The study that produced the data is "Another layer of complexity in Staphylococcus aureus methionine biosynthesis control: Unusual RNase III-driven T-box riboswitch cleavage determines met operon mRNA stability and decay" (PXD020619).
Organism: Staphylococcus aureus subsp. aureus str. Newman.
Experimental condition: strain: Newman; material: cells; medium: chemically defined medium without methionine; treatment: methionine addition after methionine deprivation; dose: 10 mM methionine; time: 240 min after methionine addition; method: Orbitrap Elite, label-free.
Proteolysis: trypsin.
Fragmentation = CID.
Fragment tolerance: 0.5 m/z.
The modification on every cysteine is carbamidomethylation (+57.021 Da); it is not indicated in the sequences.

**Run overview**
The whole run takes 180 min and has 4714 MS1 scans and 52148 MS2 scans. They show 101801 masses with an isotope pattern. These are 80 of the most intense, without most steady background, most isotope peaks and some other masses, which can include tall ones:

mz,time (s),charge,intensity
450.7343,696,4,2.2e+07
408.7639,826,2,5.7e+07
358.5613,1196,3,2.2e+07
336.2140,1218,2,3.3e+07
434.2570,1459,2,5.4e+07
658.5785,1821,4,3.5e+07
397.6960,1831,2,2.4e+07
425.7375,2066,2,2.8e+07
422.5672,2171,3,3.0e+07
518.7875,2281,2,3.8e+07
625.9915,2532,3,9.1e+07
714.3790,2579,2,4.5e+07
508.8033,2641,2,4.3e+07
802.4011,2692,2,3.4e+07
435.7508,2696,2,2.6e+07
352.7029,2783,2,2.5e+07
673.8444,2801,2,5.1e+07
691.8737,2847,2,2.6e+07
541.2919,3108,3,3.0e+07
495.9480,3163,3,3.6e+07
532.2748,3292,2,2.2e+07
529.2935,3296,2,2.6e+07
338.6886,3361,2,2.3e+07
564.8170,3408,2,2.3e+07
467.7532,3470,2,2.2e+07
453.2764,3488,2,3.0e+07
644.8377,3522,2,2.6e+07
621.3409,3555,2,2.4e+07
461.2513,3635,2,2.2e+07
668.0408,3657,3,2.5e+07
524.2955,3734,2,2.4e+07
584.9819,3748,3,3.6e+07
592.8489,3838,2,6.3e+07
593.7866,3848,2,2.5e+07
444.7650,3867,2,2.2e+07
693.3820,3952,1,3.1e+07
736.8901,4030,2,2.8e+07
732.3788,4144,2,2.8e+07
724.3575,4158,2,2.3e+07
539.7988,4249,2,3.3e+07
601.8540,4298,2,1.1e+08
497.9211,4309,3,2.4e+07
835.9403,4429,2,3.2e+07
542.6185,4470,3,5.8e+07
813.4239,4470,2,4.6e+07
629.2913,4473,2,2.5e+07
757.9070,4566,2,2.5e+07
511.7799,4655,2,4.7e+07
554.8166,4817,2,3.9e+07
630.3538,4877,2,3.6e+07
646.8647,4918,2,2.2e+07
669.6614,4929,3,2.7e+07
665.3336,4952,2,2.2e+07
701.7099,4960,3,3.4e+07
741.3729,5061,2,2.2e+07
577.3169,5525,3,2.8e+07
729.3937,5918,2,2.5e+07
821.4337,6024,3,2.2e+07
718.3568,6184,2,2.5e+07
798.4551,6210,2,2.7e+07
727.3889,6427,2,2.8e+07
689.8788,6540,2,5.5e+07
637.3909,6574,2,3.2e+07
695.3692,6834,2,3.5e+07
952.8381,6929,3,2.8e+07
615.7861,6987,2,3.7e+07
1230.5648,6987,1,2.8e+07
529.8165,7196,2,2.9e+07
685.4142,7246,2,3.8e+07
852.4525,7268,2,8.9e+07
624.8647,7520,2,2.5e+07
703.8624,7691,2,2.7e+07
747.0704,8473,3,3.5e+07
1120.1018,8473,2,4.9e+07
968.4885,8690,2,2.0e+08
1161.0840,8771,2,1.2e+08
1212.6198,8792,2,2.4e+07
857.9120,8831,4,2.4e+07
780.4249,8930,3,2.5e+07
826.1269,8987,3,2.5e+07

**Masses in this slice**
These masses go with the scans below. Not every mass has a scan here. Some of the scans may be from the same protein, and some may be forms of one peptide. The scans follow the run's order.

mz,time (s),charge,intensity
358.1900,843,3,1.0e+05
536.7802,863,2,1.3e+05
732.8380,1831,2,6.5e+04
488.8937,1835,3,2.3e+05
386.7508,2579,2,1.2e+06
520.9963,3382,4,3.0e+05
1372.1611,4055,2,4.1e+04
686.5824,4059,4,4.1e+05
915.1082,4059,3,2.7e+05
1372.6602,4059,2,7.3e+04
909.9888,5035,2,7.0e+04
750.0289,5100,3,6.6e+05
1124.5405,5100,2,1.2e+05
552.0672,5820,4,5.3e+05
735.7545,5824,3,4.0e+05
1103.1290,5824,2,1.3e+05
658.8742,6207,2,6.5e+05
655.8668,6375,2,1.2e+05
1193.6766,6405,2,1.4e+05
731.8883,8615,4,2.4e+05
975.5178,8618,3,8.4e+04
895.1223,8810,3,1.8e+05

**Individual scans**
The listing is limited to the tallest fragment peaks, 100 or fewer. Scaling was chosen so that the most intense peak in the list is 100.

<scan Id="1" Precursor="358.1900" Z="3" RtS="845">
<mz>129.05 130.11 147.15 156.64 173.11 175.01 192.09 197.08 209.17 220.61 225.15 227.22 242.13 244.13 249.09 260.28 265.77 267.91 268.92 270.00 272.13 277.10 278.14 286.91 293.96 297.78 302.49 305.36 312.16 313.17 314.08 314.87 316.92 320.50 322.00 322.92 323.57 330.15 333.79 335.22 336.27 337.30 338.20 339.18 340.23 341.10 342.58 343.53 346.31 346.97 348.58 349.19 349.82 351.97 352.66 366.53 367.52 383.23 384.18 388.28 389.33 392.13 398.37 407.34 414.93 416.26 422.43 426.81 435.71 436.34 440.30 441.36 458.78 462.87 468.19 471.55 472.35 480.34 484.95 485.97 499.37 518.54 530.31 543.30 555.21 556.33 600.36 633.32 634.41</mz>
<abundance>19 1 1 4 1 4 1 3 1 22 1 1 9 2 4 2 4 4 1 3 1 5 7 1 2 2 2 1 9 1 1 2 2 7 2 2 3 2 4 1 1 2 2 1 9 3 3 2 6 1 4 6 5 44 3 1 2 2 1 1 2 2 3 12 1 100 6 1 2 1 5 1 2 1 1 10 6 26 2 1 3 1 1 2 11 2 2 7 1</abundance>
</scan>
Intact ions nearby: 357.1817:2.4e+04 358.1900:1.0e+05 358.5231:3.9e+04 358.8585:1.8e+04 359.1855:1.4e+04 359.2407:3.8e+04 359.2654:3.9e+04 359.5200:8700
Proposed sequence: LKFEN(deam)GAHR (0.99)
From: Peptide chain release factor 1 (prfA, A6QIW2)
What each peak is: 175.01 y1+; 312.16 y2+; 383.23 y3+; 440.30 y4+; 220.61 y4++; 555.21 y5+; 416.26 y7++; 480.34 y8++; 242.13 b2+; 633.32 b5+; 407.34 y7-H2O++; 351.97 precursor-H2O+++; 441.36 y4+ 13C; 556.33 y5+ 13C; 634.41 b5+ 13C

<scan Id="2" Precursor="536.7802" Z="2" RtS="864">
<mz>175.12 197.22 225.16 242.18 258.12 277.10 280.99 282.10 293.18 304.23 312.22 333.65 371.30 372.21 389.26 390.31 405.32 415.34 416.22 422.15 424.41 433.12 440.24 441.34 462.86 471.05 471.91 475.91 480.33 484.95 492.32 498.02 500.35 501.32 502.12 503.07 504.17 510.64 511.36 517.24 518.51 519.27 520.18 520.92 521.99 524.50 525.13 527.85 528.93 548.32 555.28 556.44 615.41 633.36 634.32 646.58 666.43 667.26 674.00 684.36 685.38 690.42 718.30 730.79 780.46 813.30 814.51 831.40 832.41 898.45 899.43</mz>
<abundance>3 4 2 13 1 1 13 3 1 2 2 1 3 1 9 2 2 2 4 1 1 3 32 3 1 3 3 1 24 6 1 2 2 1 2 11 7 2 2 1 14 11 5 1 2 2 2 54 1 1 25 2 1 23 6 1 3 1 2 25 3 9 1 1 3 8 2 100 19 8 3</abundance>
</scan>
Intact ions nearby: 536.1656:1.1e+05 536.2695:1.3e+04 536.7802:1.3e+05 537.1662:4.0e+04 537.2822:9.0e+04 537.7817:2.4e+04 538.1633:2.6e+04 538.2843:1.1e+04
The same neutral mass as scan 1, in a different charge state and at about the same time. The peaks in common include that scan's b2+, b5+, y1+, y4+, y5+, y7++ and y8++.
Proposed sequence: LKFEN(deam)GAHR (0.99)
From: Peptide chain release factor 1 (prfA, A6QIW2)
What each peak is: 175.12 y1+; 440.24 y4+; 555.28 y5+; 684.36 y6+; 831.40 y7+; 416.22 y7++; 480.33 y8++; 242.18 b2+; 389.26 b3+; 518.51 b4+; 633.36 b5+; 690.42 b6+; 898.45 b8+; 666.43 y6-H2O+; 813.30 y7-H2O+; 225.16 b2-NH3+; 371.30 b3-H2O+; 500.35 b4-H2O+; 527.85 precursor-H2O++; 390.31 b3+ 13C; 441.34 y4+ 13C; 556.44 y5+ 13C; 634.32 b5+ 13C; 685.38 y6+ 13C; 832.41 y7+ 13C; 899.43 b8+ 13C

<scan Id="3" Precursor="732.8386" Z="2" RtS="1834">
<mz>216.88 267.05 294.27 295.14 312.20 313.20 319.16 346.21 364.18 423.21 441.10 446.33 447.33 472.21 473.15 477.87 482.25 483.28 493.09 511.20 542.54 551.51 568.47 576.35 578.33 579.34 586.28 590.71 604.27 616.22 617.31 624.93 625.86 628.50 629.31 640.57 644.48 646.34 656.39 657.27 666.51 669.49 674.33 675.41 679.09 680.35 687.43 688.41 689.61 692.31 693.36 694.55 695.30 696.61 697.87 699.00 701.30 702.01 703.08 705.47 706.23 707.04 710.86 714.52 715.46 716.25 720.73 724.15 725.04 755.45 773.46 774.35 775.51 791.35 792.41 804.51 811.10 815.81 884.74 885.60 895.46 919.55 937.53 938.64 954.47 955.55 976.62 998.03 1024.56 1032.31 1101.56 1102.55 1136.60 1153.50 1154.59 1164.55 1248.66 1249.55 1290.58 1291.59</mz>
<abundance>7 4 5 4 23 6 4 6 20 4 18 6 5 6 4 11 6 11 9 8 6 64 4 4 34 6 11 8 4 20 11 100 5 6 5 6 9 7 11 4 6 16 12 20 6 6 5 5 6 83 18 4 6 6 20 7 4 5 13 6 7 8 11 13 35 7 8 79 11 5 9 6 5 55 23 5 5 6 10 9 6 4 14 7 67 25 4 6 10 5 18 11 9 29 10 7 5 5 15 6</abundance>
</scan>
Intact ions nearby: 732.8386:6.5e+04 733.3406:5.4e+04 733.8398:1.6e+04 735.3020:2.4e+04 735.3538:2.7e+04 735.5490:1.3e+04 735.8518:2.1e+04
Proposed sequence: SEFFYVNHEHR (0.99)
From: Uncharacterized protein SAV1055 (SAV1055, P0A0Q1)
What each peak is: 312.20 y2+; 441.10 y3+; 578.33 y4+; 692.31 y5+; 791.35 y6+; 954.47 y7+; 477.87 y7++; 1101.56 y8+; 551.51 y8++; 1248.66 y9+; 624.93 y9++; 364.18 b3+; 511.20 b4+; 674.33 b5+; 773.46 b6+; 1024.56 b8+; 1153.50 b9+; 1290.58 b10+; 294.27 y2-H2O+; 423.21 y3-H2O+; 675.41 y5-NH3+; 937.53 y7-NH3+; 346.21 b3-H2O+; 656.39 b5-H2O+; 755.45 b6-H2O+; 483.28 a4+; 724.15 precursor-H2O++; 579.34 y4+ 13C; 657.27 b5-H2O+ 13C; 693.36 y5+ 13C; 792.41 y6+ 13C; 938.64 y7-NH3+ 13C; 955.55 y7+ 13C; 1102.55 y8+ 13C; 1154.59 b9+ 13C; 1291.59 b10+ 13C

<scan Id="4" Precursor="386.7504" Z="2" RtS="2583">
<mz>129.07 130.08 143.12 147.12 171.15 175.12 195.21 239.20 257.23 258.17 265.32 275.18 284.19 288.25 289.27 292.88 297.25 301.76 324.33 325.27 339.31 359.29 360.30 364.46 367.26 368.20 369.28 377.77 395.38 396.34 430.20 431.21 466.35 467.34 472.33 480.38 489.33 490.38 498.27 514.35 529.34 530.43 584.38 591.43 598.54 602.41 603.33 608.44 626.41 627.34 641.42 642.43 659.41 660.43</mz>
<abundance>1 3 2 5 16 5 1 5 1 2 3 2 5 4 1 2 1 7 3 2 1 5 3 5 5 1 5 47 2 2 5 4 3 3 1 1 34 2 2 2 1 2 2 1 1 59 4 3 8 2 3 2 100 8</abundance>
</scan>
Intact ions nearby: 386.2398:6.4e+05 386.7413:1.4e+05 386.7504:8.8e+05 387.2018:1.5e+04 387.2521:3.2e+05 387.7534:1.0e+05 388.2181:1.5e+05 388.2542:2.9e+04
Proposed sequence: IGLTLQK (0.99)
From: Peptide chain release factor 1 (prfA, A6QIW2)
What each peak is: 147.12 y1+; 275.18 y2+; 489.33 y4+; 602.41 y5+; 301.76 y5++; 659.41 y6+; 171.15 b2+; 284.19 b3+; 498.27 b5+; 626.41 b6+; 130.08 y1-NH3+; 258.17 y2-NH3+; 641.42 y6-H2O+; 367.26 b4-H2O+; 608.44 b6-H2O+; 377.77 precursor-H2O++; 368.20 b4-H2O+ 13C; 490.38 y4+ 13C; 603.33 y5+ 13C; 627.34 b6+ 13C; 660.43 y6+ 13C

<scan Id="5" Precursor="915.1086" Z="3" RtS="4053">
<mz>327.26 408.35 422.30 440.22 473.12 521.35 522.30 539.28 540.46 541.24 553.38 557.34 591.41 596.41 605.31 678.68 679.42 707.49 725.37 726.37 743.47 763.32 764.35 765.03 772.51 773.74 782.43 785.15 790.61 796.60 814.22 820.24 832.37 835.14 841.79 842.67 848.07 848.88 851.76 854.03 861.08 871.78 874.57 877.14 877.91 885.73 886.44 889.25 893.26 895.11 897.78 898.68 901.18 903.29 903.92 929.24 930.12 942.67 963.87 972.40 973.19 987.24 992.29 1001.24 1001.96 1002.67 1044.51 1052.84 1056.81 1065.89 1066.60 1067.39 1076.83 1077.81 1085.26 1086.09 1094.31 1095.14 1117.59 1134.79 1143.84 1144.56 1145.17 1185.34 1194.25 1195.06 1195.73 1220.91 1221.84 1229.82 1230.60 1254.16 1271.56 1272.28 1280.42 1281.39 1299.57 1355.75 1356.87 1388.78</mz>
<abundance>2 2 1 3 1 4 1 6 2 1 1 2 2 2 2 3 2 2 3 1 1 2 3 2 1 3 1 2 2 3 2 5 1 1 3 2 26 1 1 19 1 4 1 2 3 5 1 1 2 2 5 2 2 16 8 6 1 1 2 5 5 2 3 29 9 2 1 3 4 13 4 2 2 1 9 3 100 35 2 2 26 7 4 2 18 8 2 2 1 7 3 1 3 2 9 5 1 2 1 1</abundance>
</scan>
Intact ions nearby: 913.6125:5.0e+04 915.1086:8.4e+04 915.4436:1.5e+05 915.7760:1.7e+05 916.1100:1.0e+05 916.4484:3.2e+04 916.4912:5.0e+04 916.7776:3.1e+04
Proposed sequence: IATATVGEGSSNQGDFHEGLNFAGVHK (0.99)
From: 2-oxoisovalerate dehydrogenase subunit alpha (NWMN_1423, A0A0H3K8A9)
What each peak is: 764.35 y14++; 972.40 y18++; 1001.24 y19++; 1065.89 y20++; 1094.31 y21++; 1194.25 y23++; 1229.82 y24++; 1280.42 y25++; 854.03 y25+++; 557.34 b6+; 1085.26 y21-H2O++; 539.28 b6-H2O+; 725.37 b8-H2O+; 848.07 y25-H2O+++ or y25-NH3+++; 1143.84 y22++ or b23-H2O++; 540.46 b6-H2O+ 13C; 726.37 b8-H2O+ 13C

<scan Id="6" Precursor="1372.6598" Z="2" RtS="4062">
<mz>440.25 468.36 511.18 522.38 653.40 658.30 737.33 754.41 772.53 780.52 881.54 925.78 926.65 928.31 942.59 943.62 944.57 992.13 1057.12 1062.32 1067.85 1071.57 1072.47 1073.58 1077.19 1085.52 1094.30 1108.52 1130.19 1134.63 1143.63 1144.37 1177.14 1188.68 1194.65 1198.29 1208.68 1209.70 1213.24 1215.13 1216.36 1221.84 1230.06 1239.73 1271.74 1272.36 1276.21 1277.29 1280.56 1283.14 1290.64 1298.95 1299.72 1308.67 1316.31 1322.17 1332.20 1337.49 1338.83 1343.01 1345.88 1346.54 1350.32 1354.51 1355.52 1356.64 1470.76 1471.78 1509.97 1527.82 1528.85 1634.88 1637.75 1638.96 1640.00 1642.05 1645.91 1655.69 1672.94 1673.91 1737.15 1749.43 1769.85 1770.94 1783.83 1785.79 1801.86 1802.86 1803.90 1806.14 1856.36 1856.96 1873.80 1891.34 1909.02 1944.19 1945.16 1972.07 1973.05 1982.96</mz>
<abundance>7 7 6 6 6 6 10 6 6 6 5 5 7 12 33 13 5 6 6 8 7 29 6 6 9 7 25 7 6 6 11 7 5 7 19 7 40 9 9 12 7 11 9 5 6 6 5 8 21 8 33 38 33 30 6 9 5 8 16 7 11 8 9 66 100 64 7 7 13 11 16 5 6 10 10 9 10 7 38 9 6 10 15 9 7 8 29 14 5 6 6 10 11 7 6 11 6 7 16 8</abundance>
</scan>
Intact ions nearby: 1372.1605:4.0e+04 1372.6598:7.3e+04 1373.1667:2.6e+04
Proposed sequence: IATATVGEGSSNQGDFHEGLNFAGVHK picked at isotope +1 (0.90) / IATATVGEGSSN(deam)QGDFHEGLNFAGVHK (0.10)
From: 2-oxoisovalerate dehydrogenase subunit alpha (NWMN_1423, A0A0H3K8A9)
What each peak is, taking the likeliest candidate: 658.30 y6+; 942.59 y9+; 1208.68 y11+; 1470.76 y13+; 1527.82 y14+; 1769.85 y16+; 1856.96 y17+; 1094.30 y21++; 1672.94 b17+; 1801.86 b18+; 1972.07 b20+; 754.41 y7-H2O+; 1637.75 y15-H2O+; 1982.96 y19-H2O+; 1655.69 b17-NH3+; 1783.83 b18-H2O+; 1188.68 a13+; 1071.57 y10+ or b12-NH3+; 943.62 y9+ 13C; 1209.70 y11+ 13C; 1471.78 y13+ 13C; 1673.91 b17+ 13C; 1770.94 y16+ 13C; 1802.86 b18+ 13C

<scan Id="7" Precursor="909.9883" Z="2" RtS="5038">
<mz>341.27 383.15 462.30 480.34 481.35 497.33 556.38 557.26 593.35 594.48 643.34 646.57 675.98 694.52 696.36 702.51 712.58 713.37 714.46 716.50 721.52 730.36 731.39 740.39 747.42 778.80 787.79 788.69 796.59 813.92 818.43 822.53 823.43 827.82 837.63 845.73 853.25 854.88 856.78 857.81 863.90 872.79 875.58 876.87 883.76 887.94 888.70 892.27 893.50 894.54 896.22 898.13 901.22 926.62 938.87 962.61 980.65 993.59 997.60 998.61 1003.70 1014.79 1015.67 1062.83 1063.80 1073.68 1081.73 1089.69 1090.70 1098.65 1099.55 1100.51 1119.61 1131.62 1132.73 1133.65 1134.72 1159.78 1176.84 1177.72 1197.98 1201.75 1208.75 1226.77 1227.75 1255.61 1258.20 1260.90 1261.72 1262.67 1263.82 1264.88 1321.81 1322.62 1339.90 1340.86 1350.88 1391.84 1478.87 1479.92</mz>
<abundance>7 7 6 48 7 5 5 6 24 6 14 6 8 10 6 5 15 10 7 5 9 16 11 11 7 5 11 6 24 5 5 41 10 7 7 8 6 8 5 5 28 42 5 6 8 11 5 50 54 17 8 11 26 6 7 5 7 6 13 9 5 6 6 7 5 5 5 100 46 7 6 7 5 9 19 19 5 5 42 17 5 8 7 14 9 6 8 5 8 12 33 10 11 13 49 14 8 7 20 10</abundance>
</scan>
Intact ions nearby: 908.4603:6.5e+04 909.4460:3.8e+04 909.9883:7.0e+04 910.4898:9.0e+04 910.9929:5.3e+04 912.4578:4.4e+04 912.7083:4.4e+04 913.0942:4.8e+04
Proposed sequence: NILSQSSPVATQIPHAVG (0.99)
From: 2-oxoisovalerate dehydrogenase subunit alpha (NWMN_1423, A0A0H3K8A9)
What each peak is: 383.15 y4+; 480.34 y5+; 593.35 y6+; 721.52 y7+; 822.53 y8+; 893.50 y9+; 1089.69 y11+; 1176.84 y12+; 1263.82 y13+; 1391.84 y14+; 1478.87 y15+; 796.59 y16++; 341.27 b3+; 556.38 b5+; 643.34 b6+; 730.36 b7+; 926.62 b9+; 997.60 b10+; 1098.65 b11+; 1226.77 b12+; 1339.90 b13+; 872.79 b17++; 462.30 y5-H2O+; 875.58 y9-H2O+; 1159.78 y12-NH3+; 712.58 b7-H2O+; 980.65 b10-NH3+; 1081.73 b11-NH3+; 1208.75 b12-H2O+; 1321.81 b13-H2O+; 702.51 a7+; 787.79 b15++ or y16-H2O++; 901.22 precursor-H2O++; 481.35 y5+ 13C; 594.48 y6+ 13C; 823.43 y8+ 13C; 894.54 y9+ 13C; 998.61 b10+ 13C; 1090.70 y11+ 13C; 1099.55 b11+ 13C; 1177.72 y12+ 13C; 1227.75 b12+ 13C; 1264.88 y13+ 13C; 1340.86 b13+ 13C; 1479.92 y15+ 13C

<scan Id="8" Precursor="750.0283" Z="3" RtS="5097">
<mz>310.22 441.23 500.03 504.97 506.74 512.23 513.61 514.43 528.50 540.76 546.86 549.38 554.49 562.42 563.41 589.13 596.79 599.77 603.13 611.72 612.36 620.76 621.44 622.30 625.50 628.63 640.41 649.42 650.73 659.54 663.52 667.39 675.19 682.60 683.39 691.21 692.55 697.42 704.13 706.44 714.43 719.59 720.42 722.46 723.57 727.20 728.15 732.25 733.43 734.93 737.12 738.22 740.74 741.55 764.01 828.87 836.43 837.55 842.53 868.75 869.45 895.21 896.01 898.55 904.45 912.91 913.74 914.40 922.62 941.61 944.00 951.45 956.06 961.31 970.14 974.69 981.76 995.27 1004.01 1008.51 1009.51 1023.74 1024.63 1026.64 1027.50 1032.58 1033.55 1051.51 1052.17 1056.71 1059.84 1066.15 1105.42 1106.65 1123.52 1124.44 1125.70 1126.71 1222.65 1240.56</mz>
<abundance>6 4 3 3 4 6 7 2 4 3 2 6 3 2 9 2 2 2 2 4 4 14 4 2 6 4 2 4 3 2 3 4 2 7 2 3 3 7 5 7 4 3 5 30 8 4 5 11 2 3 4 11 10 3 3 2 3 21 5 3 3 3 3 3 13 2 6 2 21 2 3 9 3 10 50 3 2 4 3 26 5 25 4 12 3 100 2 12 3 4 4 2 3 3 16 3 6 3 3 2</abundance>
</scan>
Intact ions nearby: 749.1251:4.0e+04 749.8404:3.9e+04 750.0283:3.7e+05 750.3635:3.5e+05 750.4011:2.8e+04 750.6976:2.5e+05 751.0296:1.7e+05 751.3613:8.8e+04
Proposed sequence: ALGYGIHGEQVDGNDPLAMYK (0.99)
From: 2-oxoisovalerate dehydrogenase subunit alpha (NWMN_1423, A0A0H3K8A9)
What each peak is: 310.22 y2+; 441.23 y3+; 625.50 y5+; 722.46 y6+; 837.55 y7+; 951.45 y8+; 1008.51 y9+; 1123.52 y10+; 740.74 y13++; 922.62 y17++; 1032.58 y19++; 898.55 b9+; 1026.64 b10+; 1125.70 b11+; 563.41 b11++; 620.76 b12++; 904.45 b18++; 970.14 b19++; 1051.51 b20++; 1023.74 y19-H2O++; 961.31 b19-H2O++; 723.57 y6+ 13C; 1009.51 y9+ 13C; 1027.50 b10+ 13C; 1124.44 y10+ 13C; 1126.71 b11+ 13C

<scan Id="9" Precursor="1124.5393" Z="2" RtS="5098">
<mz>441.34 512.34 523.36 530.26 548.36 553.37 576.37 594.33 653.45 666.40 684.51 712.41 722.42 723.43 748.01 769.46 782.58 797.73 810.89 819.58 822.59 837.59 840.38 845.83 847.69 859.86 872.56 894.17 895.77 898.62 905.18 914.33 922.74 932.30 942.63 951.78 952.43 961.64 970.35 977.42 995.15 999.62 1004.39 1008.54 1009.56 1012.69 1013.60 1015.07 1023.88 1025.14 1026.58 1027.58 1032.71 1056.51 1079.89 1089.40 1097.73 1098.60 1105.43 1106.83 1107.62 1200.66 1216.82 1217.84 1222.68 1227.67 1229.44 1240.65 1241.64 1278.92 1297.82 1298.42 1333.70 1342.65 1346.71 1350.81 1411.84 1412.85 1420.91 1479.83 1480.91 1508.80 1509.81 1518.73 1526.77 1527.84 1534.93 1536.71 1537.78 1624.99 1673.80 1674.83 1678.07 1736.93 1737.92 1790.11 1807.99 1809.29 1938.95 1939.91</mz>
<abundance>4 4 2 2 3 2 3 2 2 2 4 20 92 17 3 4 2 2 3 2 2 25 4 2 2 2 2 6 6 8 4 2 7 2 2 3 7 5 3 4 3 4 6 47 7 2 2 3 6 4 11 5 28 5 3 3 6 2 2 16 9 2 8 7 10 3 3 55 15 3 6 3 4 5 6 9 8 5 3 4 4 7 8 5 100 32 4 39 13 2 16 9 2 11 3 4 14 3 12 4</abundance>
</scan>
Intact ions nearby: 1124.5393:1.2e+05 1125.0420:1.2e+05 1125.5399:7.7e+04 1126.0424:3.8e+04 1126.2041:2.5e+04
Same neutral mass as scan 8, in a different charge state and at about the same time. The peaks in common include scan 8's b9+, b10+, y3+, y6+, y9+ and y19++.
Proposed sequence: ALGYGIHGEQVDGNDPLAMYK (0.99)
From: 2-oxoisovalerate dehydrogenase subunit alpha (NWMN_1423, A0A0H3K8A9)
What each peak is: 441.34 y3+; 512.34 y4+; 722.42 y6+; 1008.54 y9+; 1222.68 y11+; 1350.81 y12+; 1479.83 y13+; 1536.71 y14+; 1673.80 y15+; 1032.71 y19++; 712.41 b7+; 769.46 b8+; 898.62 b9+; 1026.58 b10+; 1240.65 b12+; 1297.82 b13+; 1411.84 b14+; 1526.77 b15+; 1736.93 b17+; 1807.99 b18+; 1938.95 b19+; 819.58 y7-H2O+; 1333.70 y12-NH3+; 1518.73 y14-H2O+; 1508.80 b15-H2O+; 1509.81 b15-NH3+; 684.51 a7+; 837.59 y7+ or y15++; 723.43 y6+ 13C; 1027.58 b10+ 13C; 1241.64 b12+ 13C; 1412.85 b14+ 13C; 1480.91 y13+ 13C; 1527.84 b15+ 13C; 1537.78 y14+ 13C; 1674.83 y15+ 13C; 1737.92 b17+ 13C; 1939.91 b19+ 13C

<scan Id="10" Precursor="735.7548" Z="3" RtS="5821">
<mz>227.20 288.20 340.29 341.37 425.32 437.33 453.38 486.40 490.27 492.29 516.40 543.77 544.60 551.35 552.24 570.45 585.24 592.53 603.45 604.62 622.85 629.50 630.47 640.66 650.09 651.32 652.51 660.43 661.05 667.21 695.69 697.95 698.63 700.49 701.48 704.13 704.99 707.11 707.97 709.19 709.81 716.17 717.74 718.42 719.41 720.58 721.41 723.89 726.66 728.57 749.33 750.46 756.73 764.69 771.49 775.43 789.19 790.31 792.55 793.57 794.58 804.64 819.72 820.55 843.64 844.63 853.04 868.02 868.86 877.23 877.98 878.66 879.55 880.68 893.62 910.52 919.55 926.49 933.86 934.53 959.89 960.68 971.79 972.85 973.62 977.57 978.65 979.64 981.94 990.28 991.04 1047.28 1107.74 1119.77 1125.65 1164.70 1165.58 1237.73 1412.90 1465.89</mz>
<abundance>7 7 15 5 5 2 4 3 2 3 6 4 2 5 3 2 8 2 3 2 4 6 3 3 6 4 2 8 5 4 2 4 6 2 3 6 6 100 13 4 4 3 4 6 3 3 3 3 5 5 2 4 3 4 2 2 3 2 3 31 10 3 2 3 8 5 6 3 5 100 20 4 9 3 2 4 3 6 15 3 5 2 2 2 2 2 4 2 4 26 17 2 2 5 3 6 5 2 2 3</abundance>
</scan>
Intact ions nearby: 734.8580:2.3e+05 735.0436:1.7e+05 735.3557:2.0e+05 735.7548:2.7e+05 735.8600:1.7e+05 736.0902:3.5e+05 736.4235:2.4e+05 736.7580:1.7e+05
Proposed sequence: ILLIPKDPNDDKDVIVEIR (0.99)
From: Peptide chain release factor 1 (prfA, A6QIW2)
What each peak is: 288.20 y2+; 516.40 y4+; 629.50 y5+; 728.57 y6+; 843.64 y7+; 1412.90 y12+; 707.11 y12++; 877.23 y15++; 933.86 y16++; 990.28 y17++; 227.20 b2+; 340.29 b3+; 453.38 b4+; 793.57 b7+; 1119.77 b10+; 660.43 b6-H2O+ or y17+++; 630.47 y5+ 13C; 794.58 b7+ 13C; 844.63 y7+ 13C

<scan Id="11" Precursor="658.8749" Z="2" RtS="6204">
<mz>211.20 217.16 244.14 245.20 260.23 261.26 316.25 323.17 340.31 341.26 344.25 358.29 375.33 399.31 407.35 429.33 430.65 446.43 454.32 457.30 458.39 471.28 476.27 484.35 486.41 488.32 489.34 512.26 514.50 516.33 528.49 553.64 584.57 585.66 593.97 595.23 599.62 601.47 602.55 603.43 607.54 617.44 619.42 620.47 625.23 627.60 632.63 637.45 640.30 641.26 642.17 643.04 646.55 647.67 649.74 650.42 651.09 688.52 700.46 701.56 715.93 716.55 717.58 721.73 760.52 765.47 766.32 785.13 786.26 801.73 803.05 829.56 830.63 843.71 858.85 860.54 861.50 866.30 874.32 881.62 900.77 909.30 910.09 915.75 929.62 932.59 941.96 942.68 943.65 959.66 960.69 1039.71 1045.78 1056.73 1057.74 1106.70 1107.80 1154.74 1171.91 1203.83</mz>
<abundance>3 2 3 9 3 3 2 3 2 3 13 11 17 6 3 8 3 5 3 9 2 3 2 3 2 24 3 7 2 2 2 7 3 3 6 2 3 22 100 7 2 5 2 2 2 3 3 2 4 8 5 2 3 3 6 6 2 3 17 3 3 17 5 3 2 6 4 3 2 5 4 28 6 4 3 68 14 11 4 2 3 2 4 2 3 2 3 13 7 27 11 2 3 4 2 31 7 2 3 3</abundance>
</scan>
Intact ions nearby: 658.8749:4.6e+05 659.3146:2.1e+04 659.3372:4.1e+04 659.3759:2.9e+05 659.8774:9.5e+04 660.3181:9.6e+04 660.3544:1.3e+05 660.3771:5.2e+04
Proposed sequence: LPFVCVIINNK (0.99)
From: 2-oxoisovalerate dehydrogenase subunit alpha (NWMN_1423, A0A0H3K8A9)
What each peak is: 261.26 y2+; 375.33 y3+; 488.32 y4+; 601.47 y5+; 700.46 y6+; 860.54 y7+; 959.66 y8+; 1106.70 y9+; 1203.83 y10+; 602.55 y10++; 211.20 b2+; 358.29 b3+; 457.30 b4+; 617.44 b5+; 716.55 b6+; 829.56 b7+; 942.68 b8+; 1056.73 b9+; 340.31 b3-H2O+; 1039.71 b9-NH3+; 429.33 a4+; 688.52 a6+; 458.39 b4+ 13C; 489.34 y4+ 13C; 701.56 y6+ 13C; 717.58 b6+ 13C; 830.63 b7+ 13C; 861.50 y7+ 13C; 943.65 b8+ 13C; 960.69 y8+ 13C; 1057.74 b9+ 13C; 1107.80 y9+ 13C

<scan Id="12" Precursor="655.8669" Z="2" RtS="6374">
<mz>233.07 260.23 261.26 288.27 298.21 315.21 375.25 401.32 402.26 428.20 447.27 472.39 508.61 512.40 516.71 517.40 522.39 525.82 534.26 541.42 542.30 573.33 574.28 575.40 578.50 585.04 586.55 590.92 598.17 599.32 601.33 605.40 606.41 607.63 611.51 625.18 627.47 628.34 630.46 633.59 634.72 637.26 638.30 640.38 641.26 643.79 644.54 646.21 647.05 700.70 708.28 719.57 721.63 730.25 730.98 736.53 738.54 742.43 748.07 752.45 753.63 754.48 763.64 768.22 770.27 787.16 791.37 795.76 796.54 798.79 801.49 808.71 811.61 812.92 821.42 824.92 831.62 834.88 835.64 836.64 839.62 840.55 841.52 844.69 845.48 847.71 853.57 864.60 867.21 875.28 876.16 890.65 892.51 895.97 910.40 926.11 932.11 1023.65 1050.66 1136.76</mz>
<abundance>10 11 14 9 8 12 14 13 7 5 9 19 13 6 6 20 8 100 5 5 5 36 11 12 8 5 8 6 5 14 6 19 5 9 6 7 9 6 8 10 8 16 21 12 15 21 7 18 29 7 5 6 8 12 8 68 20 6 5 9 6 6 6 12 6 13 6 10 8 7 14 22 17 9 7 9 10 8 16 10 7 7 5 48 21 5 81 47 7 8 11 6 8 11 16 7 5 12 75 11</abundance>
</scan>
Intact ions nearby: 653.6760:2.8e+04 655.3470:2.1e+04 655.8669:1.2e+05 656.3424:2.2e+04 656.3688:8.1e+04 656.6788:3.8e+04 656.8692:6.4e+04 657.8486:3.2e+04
Proposed sequence: IFWQYTAIIR (0.99)
From: Uncharacterized protein SAV1055 (SAV1055, P0A0Q1)
What each peak is: 288.27 y2+; 401.32 y3+; 472.39 y4+; 573.33 y5+; 736.53 y6+; 864.60 y7+; 1050.66 y8+; 525.82 y8++; 261.26 b2+; 447.27 b3+; 575.40 b4+; 738.54 b5+; 839.62 b6+; 910.40 b7+; 1023.65 b8+; 1136.76 b9+; 719.57 y6-NH3+; 821.42 b6-H2O+; 892.51 b7-H2O+; 647.05 precursor-H2O++; 574.28 y5+ 13C

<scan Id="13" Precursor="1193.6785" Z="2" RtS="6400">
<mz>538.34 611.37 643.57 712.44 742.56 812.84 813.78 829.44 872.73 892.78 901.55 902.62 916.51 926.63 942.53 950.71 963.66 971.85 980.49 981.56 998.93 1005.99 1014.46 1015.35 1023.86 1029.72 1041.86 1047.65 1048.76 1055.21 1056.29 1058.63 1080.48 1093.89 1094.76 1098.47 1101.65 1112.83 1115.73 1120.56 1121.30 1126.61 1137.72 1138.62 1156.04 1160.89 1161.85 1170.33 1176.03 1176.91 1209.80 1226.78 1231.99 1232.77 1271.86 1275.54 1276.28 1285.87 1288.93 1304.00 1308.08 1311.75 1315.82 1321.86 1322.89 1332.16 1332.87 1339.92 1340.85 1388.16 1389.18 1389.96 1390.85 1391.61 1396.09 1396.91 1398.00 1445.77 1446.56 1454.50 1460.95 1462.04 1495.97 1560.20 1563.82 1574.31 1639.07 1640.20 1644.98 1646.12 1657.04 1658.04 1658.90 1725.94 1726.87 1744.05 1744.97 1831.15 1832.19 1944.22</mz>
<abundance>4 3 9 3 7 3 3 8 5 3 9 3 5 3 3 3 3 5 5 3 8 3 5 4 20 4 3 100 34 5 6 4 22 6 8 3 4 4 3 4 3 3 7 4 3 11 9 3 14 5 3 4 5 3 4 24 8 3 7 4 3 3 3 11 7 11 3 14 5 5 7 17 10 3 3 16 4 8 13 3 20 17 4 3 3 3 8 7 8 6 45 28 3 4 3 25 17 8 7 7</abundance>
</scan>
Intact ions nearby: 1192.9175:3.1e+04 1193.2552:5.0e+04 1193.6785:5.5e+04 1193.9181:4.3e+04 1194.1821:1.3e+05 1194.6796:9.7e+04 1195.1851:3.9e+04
Proposed sequence: NILSQSSPVATQIPHAVGAALALK (0.50) / NILSQSSPVATQIPHAVGAALAIK (0.50)
From: 2-oxoisovalerate dehydrogenase subunit alpha (NWMN_1423, A0A0H3K8A9)
What each peak is, taking the likeliest candidate: 742.56 y8+; 950.71 y10+; 1047.65 y11+; 1160.89 y12+; 1288.93 y13+; 1389.96 y14+; 1460.95 y15+; 1657.04 y17+; 1831.15 y19+; 1023.86 y21++; 926.63 b9+; 1226.78 b12+; 1339.92 b13+; 1644.98 b16+; 1029.72 y11-H2O+; 1271.86 y13-NH3+; 1639.07 y17-H2O+; 538.34 b5-H2O+; 712.44 b7-H2O+; 1209.80 b12-NH3+; 1321.86 b13-H2O+; 643.57 y7+ or b6+; 1080.48 y22++ or b11-H2O+; 1744.05 b17+ or y18+; 1048.76 y11+ 13C; 1161.85 y12+ 13C; 1340.85 b13+ 13C; 1390.85 y14+ 13C; 1462.04 y15+ 13C; 1646.12 b16+ 13C; 1658.04 y17+ 13C; 1832.19 y19+ 13C

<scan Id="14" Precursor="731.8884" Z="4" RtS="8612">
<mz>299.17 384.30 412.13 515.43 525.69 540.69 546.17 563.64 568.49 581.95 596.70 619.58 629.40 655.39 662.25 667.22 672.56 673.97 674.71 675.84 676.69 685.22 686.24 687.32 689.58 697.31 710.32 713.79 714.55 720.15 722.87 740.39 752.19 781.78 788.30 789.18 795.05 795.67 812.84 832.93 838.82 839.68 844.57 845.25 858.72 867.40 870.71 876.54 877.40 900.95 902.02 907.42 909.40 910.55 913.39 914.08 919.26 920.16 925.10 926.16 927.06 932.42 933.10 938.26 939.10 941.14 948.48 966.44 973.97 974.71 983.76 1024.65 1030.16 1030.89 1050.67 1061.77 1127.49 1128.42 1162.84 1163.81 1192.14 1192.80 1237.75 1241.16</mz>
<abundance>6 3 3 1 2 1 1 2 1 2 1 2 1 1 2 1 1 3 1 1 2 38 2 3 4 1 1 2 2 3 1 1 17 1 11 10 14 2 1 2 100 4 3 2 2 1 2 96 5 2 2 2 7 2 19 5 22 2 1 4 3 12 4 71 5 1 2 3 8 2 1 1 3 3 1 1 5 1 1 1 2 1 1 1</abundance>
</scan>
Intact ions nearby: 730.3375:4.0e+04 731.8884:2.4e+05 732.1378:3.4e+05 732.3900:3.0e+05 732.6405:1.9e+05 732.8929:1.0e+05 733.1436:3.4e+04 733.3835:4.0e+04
Proposed sequence: LGQIMEGHLEEIIDALTLSEQTDKLK (0.99)
From: Peptide chain release factor 1 (prfA, A6QIW2)
What each peak is: 948.48 y8+; 581.95 y10++; 673.97 y12++; 788.30 y14++; 1030.16 y18++; 752.19 y20+++; 795.05 y21+++; 838.82 y22+++; 876.54 y23+++; 919.26 y24+++; 938.26 y25+++; 299.17 b3+; 412.13 b4+; 932.42 b17++; 384.30 a4+

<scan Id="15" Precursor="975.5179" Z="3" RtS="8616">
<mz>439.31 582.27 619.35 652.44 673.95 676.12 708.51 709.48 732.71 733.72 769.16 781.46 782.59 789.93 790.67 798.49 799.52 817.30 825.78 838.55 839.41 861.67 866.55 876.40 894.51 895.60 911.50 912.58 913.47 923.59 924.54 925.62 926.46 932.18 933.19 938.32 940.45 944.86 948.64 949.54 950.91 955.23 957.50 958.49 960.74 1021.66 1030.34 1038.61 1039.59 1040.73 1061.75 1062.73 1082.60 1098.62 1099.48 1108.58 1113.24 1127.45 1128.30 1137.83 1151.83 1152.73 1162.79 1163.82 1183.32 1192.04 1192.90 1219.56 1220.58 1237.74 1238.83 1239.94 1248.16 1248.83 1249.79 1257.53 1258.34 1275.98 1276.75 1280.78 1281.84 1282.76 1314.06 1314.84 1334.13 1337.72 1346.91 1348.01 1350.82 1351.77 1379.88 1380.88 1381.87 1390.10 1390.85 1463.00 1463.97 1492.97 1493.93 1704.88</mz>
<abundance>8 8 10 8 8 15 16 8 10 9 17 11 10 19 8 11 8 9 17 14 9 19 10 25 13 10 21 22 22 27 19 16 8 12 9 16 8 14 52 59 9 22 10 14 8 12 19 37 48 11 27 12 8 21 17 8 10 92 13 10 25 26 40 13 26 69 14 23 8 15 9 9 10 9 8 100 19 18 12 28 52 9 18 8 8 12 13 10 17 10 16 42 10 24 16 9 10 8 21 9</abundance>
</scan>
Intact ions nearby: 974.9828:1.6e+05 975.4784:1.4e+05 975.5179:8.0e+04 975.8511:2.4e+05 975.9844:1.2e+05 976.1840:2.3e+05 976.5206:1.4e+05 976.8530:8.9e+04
The same neutral mass as scan 14, in a different charge state and at about the same time. The peaks in common include that scan's y8+, y12++ and y18++.
Proposed sequence: LGQIMEGHLEEIIDALTLSEQTDKLK (0.99)
From: Peptide chain release factor 1 (prfA, A6QIW2)
What each peak is: 861.67 y7+; 948.64 y8+; 1061.75 y9+; 1162.79 y10+; 1275.98 y11+; 1346.91 y12+; 673.95 y12++; 1030.34 y18++; 1098.62 y19++; 1127.45 y20++; 1192.04 y21++; 1257.53 y22++; 1314.06 y23++; 866.55 b8+; 1108.58 b10+; 1237.74 b11+; 1350.82 b12+; 676.12 b12++; 1463.97 b13+; 789.93 b14++; 825.78 b15++; 1390.10 b25++; 1380.88 b25-H2O++; 732.71 b13++ or y6+; 1062.73 y9+ 13C; 1163.82 y10+ 13C; 1238.83 b11+ 13C; 1348.01 y12+ 13C; 1351.77 b12+ 13C

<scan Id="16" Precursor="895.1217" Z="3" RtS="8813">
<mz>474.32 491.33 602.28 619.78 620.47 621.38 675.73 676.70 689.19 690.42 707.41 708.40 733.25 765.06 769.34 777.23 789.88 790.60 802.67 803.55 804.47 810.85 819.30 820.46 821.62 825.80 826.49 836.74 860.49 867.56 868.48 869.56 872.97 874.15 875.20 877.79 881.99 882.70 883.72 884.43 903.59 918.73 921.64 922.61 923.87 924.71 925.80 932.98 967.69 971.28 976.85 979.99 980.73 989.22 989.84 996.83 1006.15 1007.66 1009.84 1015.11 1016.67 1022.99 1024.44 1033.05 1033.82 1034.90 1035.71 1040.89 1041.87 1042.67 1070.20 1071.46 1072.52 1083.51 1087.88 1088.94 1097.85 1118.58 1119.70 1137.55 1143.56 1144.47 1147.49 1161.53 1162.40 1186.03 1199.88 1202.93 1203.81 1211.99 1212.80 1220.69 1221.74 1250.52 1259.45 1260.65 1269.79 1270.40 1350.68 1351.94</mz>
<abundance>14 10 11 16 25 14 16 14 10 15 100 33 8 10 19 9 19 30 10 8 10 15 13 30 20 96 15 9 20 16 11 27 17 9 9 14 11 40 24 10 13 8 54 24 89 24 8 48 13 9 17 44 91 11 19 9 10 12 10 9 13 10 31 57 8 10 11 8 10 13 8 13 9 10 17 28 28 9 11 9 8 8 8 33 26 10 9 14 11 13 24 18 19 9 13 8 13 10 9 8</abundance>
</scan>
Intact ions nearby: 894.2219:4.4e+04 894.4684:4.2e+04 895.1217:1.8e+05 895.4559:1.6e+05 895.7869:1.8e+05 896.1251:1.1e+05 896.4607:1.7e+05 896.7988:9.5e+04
Relative to scan 15, the neutral mass is about 241.19 Da lighter. The peaks in common include that scan's b12+ and b15++. Moved by the same mass, divided by the ion's charge: that scan's y7+ to 620.47 (y5+ here), y8+ to 707.41 (y6+ here), y9+ to 820.46 (y7+ here), y10+ to 921.64 (y8+ here), y21++ to 1071.46 (y19++ here).
Proposed sequence: LGQIMEGHLEEIIDALTLSEQTDK (0.99)
From: Peptide chain release factor 1 (prfA, A6QIW2)
What each peak is: 491.33 y4+; 620.47 y5+; 707.41 y6+; 820.46 y7+; 921.64 y8+; 1220.69 y11+; 1071.46 y19++; 1350.68 b12+; 825.80 b15++; 932.98 b17++; 989.22 b18++; 1161.53 b21++; 1211.99 b22++; 923.87 b17-H2O++; 708.40 y6+ 13C; 821.62 y7+ 13C; 922.61 y8+ 13C

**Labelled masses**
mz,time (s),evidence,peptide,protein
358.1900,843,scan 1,LKFEN(deam)GAHR,prfA
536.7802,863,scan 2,LKFEN(deam)GAHR,prfA
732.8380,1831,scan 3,SEFFYVNHEHR,SAV1055
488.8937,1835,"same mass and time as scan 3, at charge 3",SEFFYVNHEHR,SAV1055
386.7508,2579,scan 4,IGLTLQK,prfA
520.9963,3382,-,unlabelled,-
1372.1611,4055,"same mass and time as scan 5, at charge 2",IATATVGEGSSNQGDFHEGLNFAGVHK,2-oxoisovalerate dehydrogenase subunit alpha (A0A0H3K8A9)
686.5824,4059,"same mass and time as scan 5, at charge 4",IATATVGEGSSNQGDFHEGLNFAGVHK,2-oxoisovalerate dehydrogenase subunit alpha (A0A0H3K8A9)
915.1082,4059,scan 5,IATATVGEGSSNQGDFHEGLNFAGVHK,2-oxoisovalerate dehydrogenase subunit alpha (A0A0H3K8A9)
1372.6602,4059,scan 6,IATATVGEGSSNQGDFHEGLNFAGVHK picked at isotope +1,2-oxoisovalerate dehydrogenase subunit alpha (A0A0H3K8A9)
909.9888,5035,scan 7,NILSQSSPVATQIPHAVG,2-oxoisovalerate dehydrogenase subunit alpha (A0A0H3K8A9)
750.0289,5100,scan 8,ALGYGIHGEQVDGNDPLAMYK,2-oxoisovalerate dehydrogenase subunit alpha (A0A0H3K8A9)
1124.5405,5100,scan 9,ALGYGIHGEQVDGNDPLAMYK,2-oxoisovalerate dehydrogenase subunit alpha (A0A0H3K8A9)
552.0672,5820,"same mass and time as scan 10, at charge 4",ILLIPKDPNDDKDVIVEIR,prfA
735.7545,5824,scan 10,ILLIPKDPNDDKDVIVEIR,prfA
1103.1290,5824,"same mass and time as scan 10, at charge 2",ILLIPKDPNDDKDVIVEIR,prfA
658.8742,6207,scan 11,LPFVCVIINNK,2-oxoisovalerate dehydrogenase subunit alpha (A0A0H3K8A9)
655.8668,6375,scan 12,IFWQYTAIIR,SAV1055
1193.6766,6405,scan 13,NILSQSSPVATQIPHAVGAALALK (I or L uncertain),2-oxoisovalerate dehydrogenase subunit alpha (A0A0H3K8A9)
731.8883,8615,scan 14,LGQIMEGHLEEIIDALTLSEQTDKLK,prfA
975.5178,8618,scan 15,LGQIMEGHLEEIIDALTLSEQTDKLK,prfA
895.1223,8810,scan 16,LGQIMEGHLEEIIDALTLSEQTDK,prfA

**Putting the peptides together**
- Scans 1, 2, 4, 10, 14, 15 and 16: 5 peptides of Peptide chain release factor 1 (prfA, A6QIW2). These scans cover residues 97-115, 174-182 and 319-351 of its 358 residues.
- Scans 3 and 12: 2 peptides of Uncharacterized protein SAV1055 (SAV1055, P0A0Q1). These scans cover residues 34-44 and 143-152 of its 156 residues.
- Scans 5, 6, 7, 8, 9, 11 and 13: 5 peptides of 2-oxoisovalerate dehydrogenase subunit alpha (NWMN_1423, A0A0H3K8A9). These scans cover residues 114-137, 144-181 and 201-221 of its 330 residues.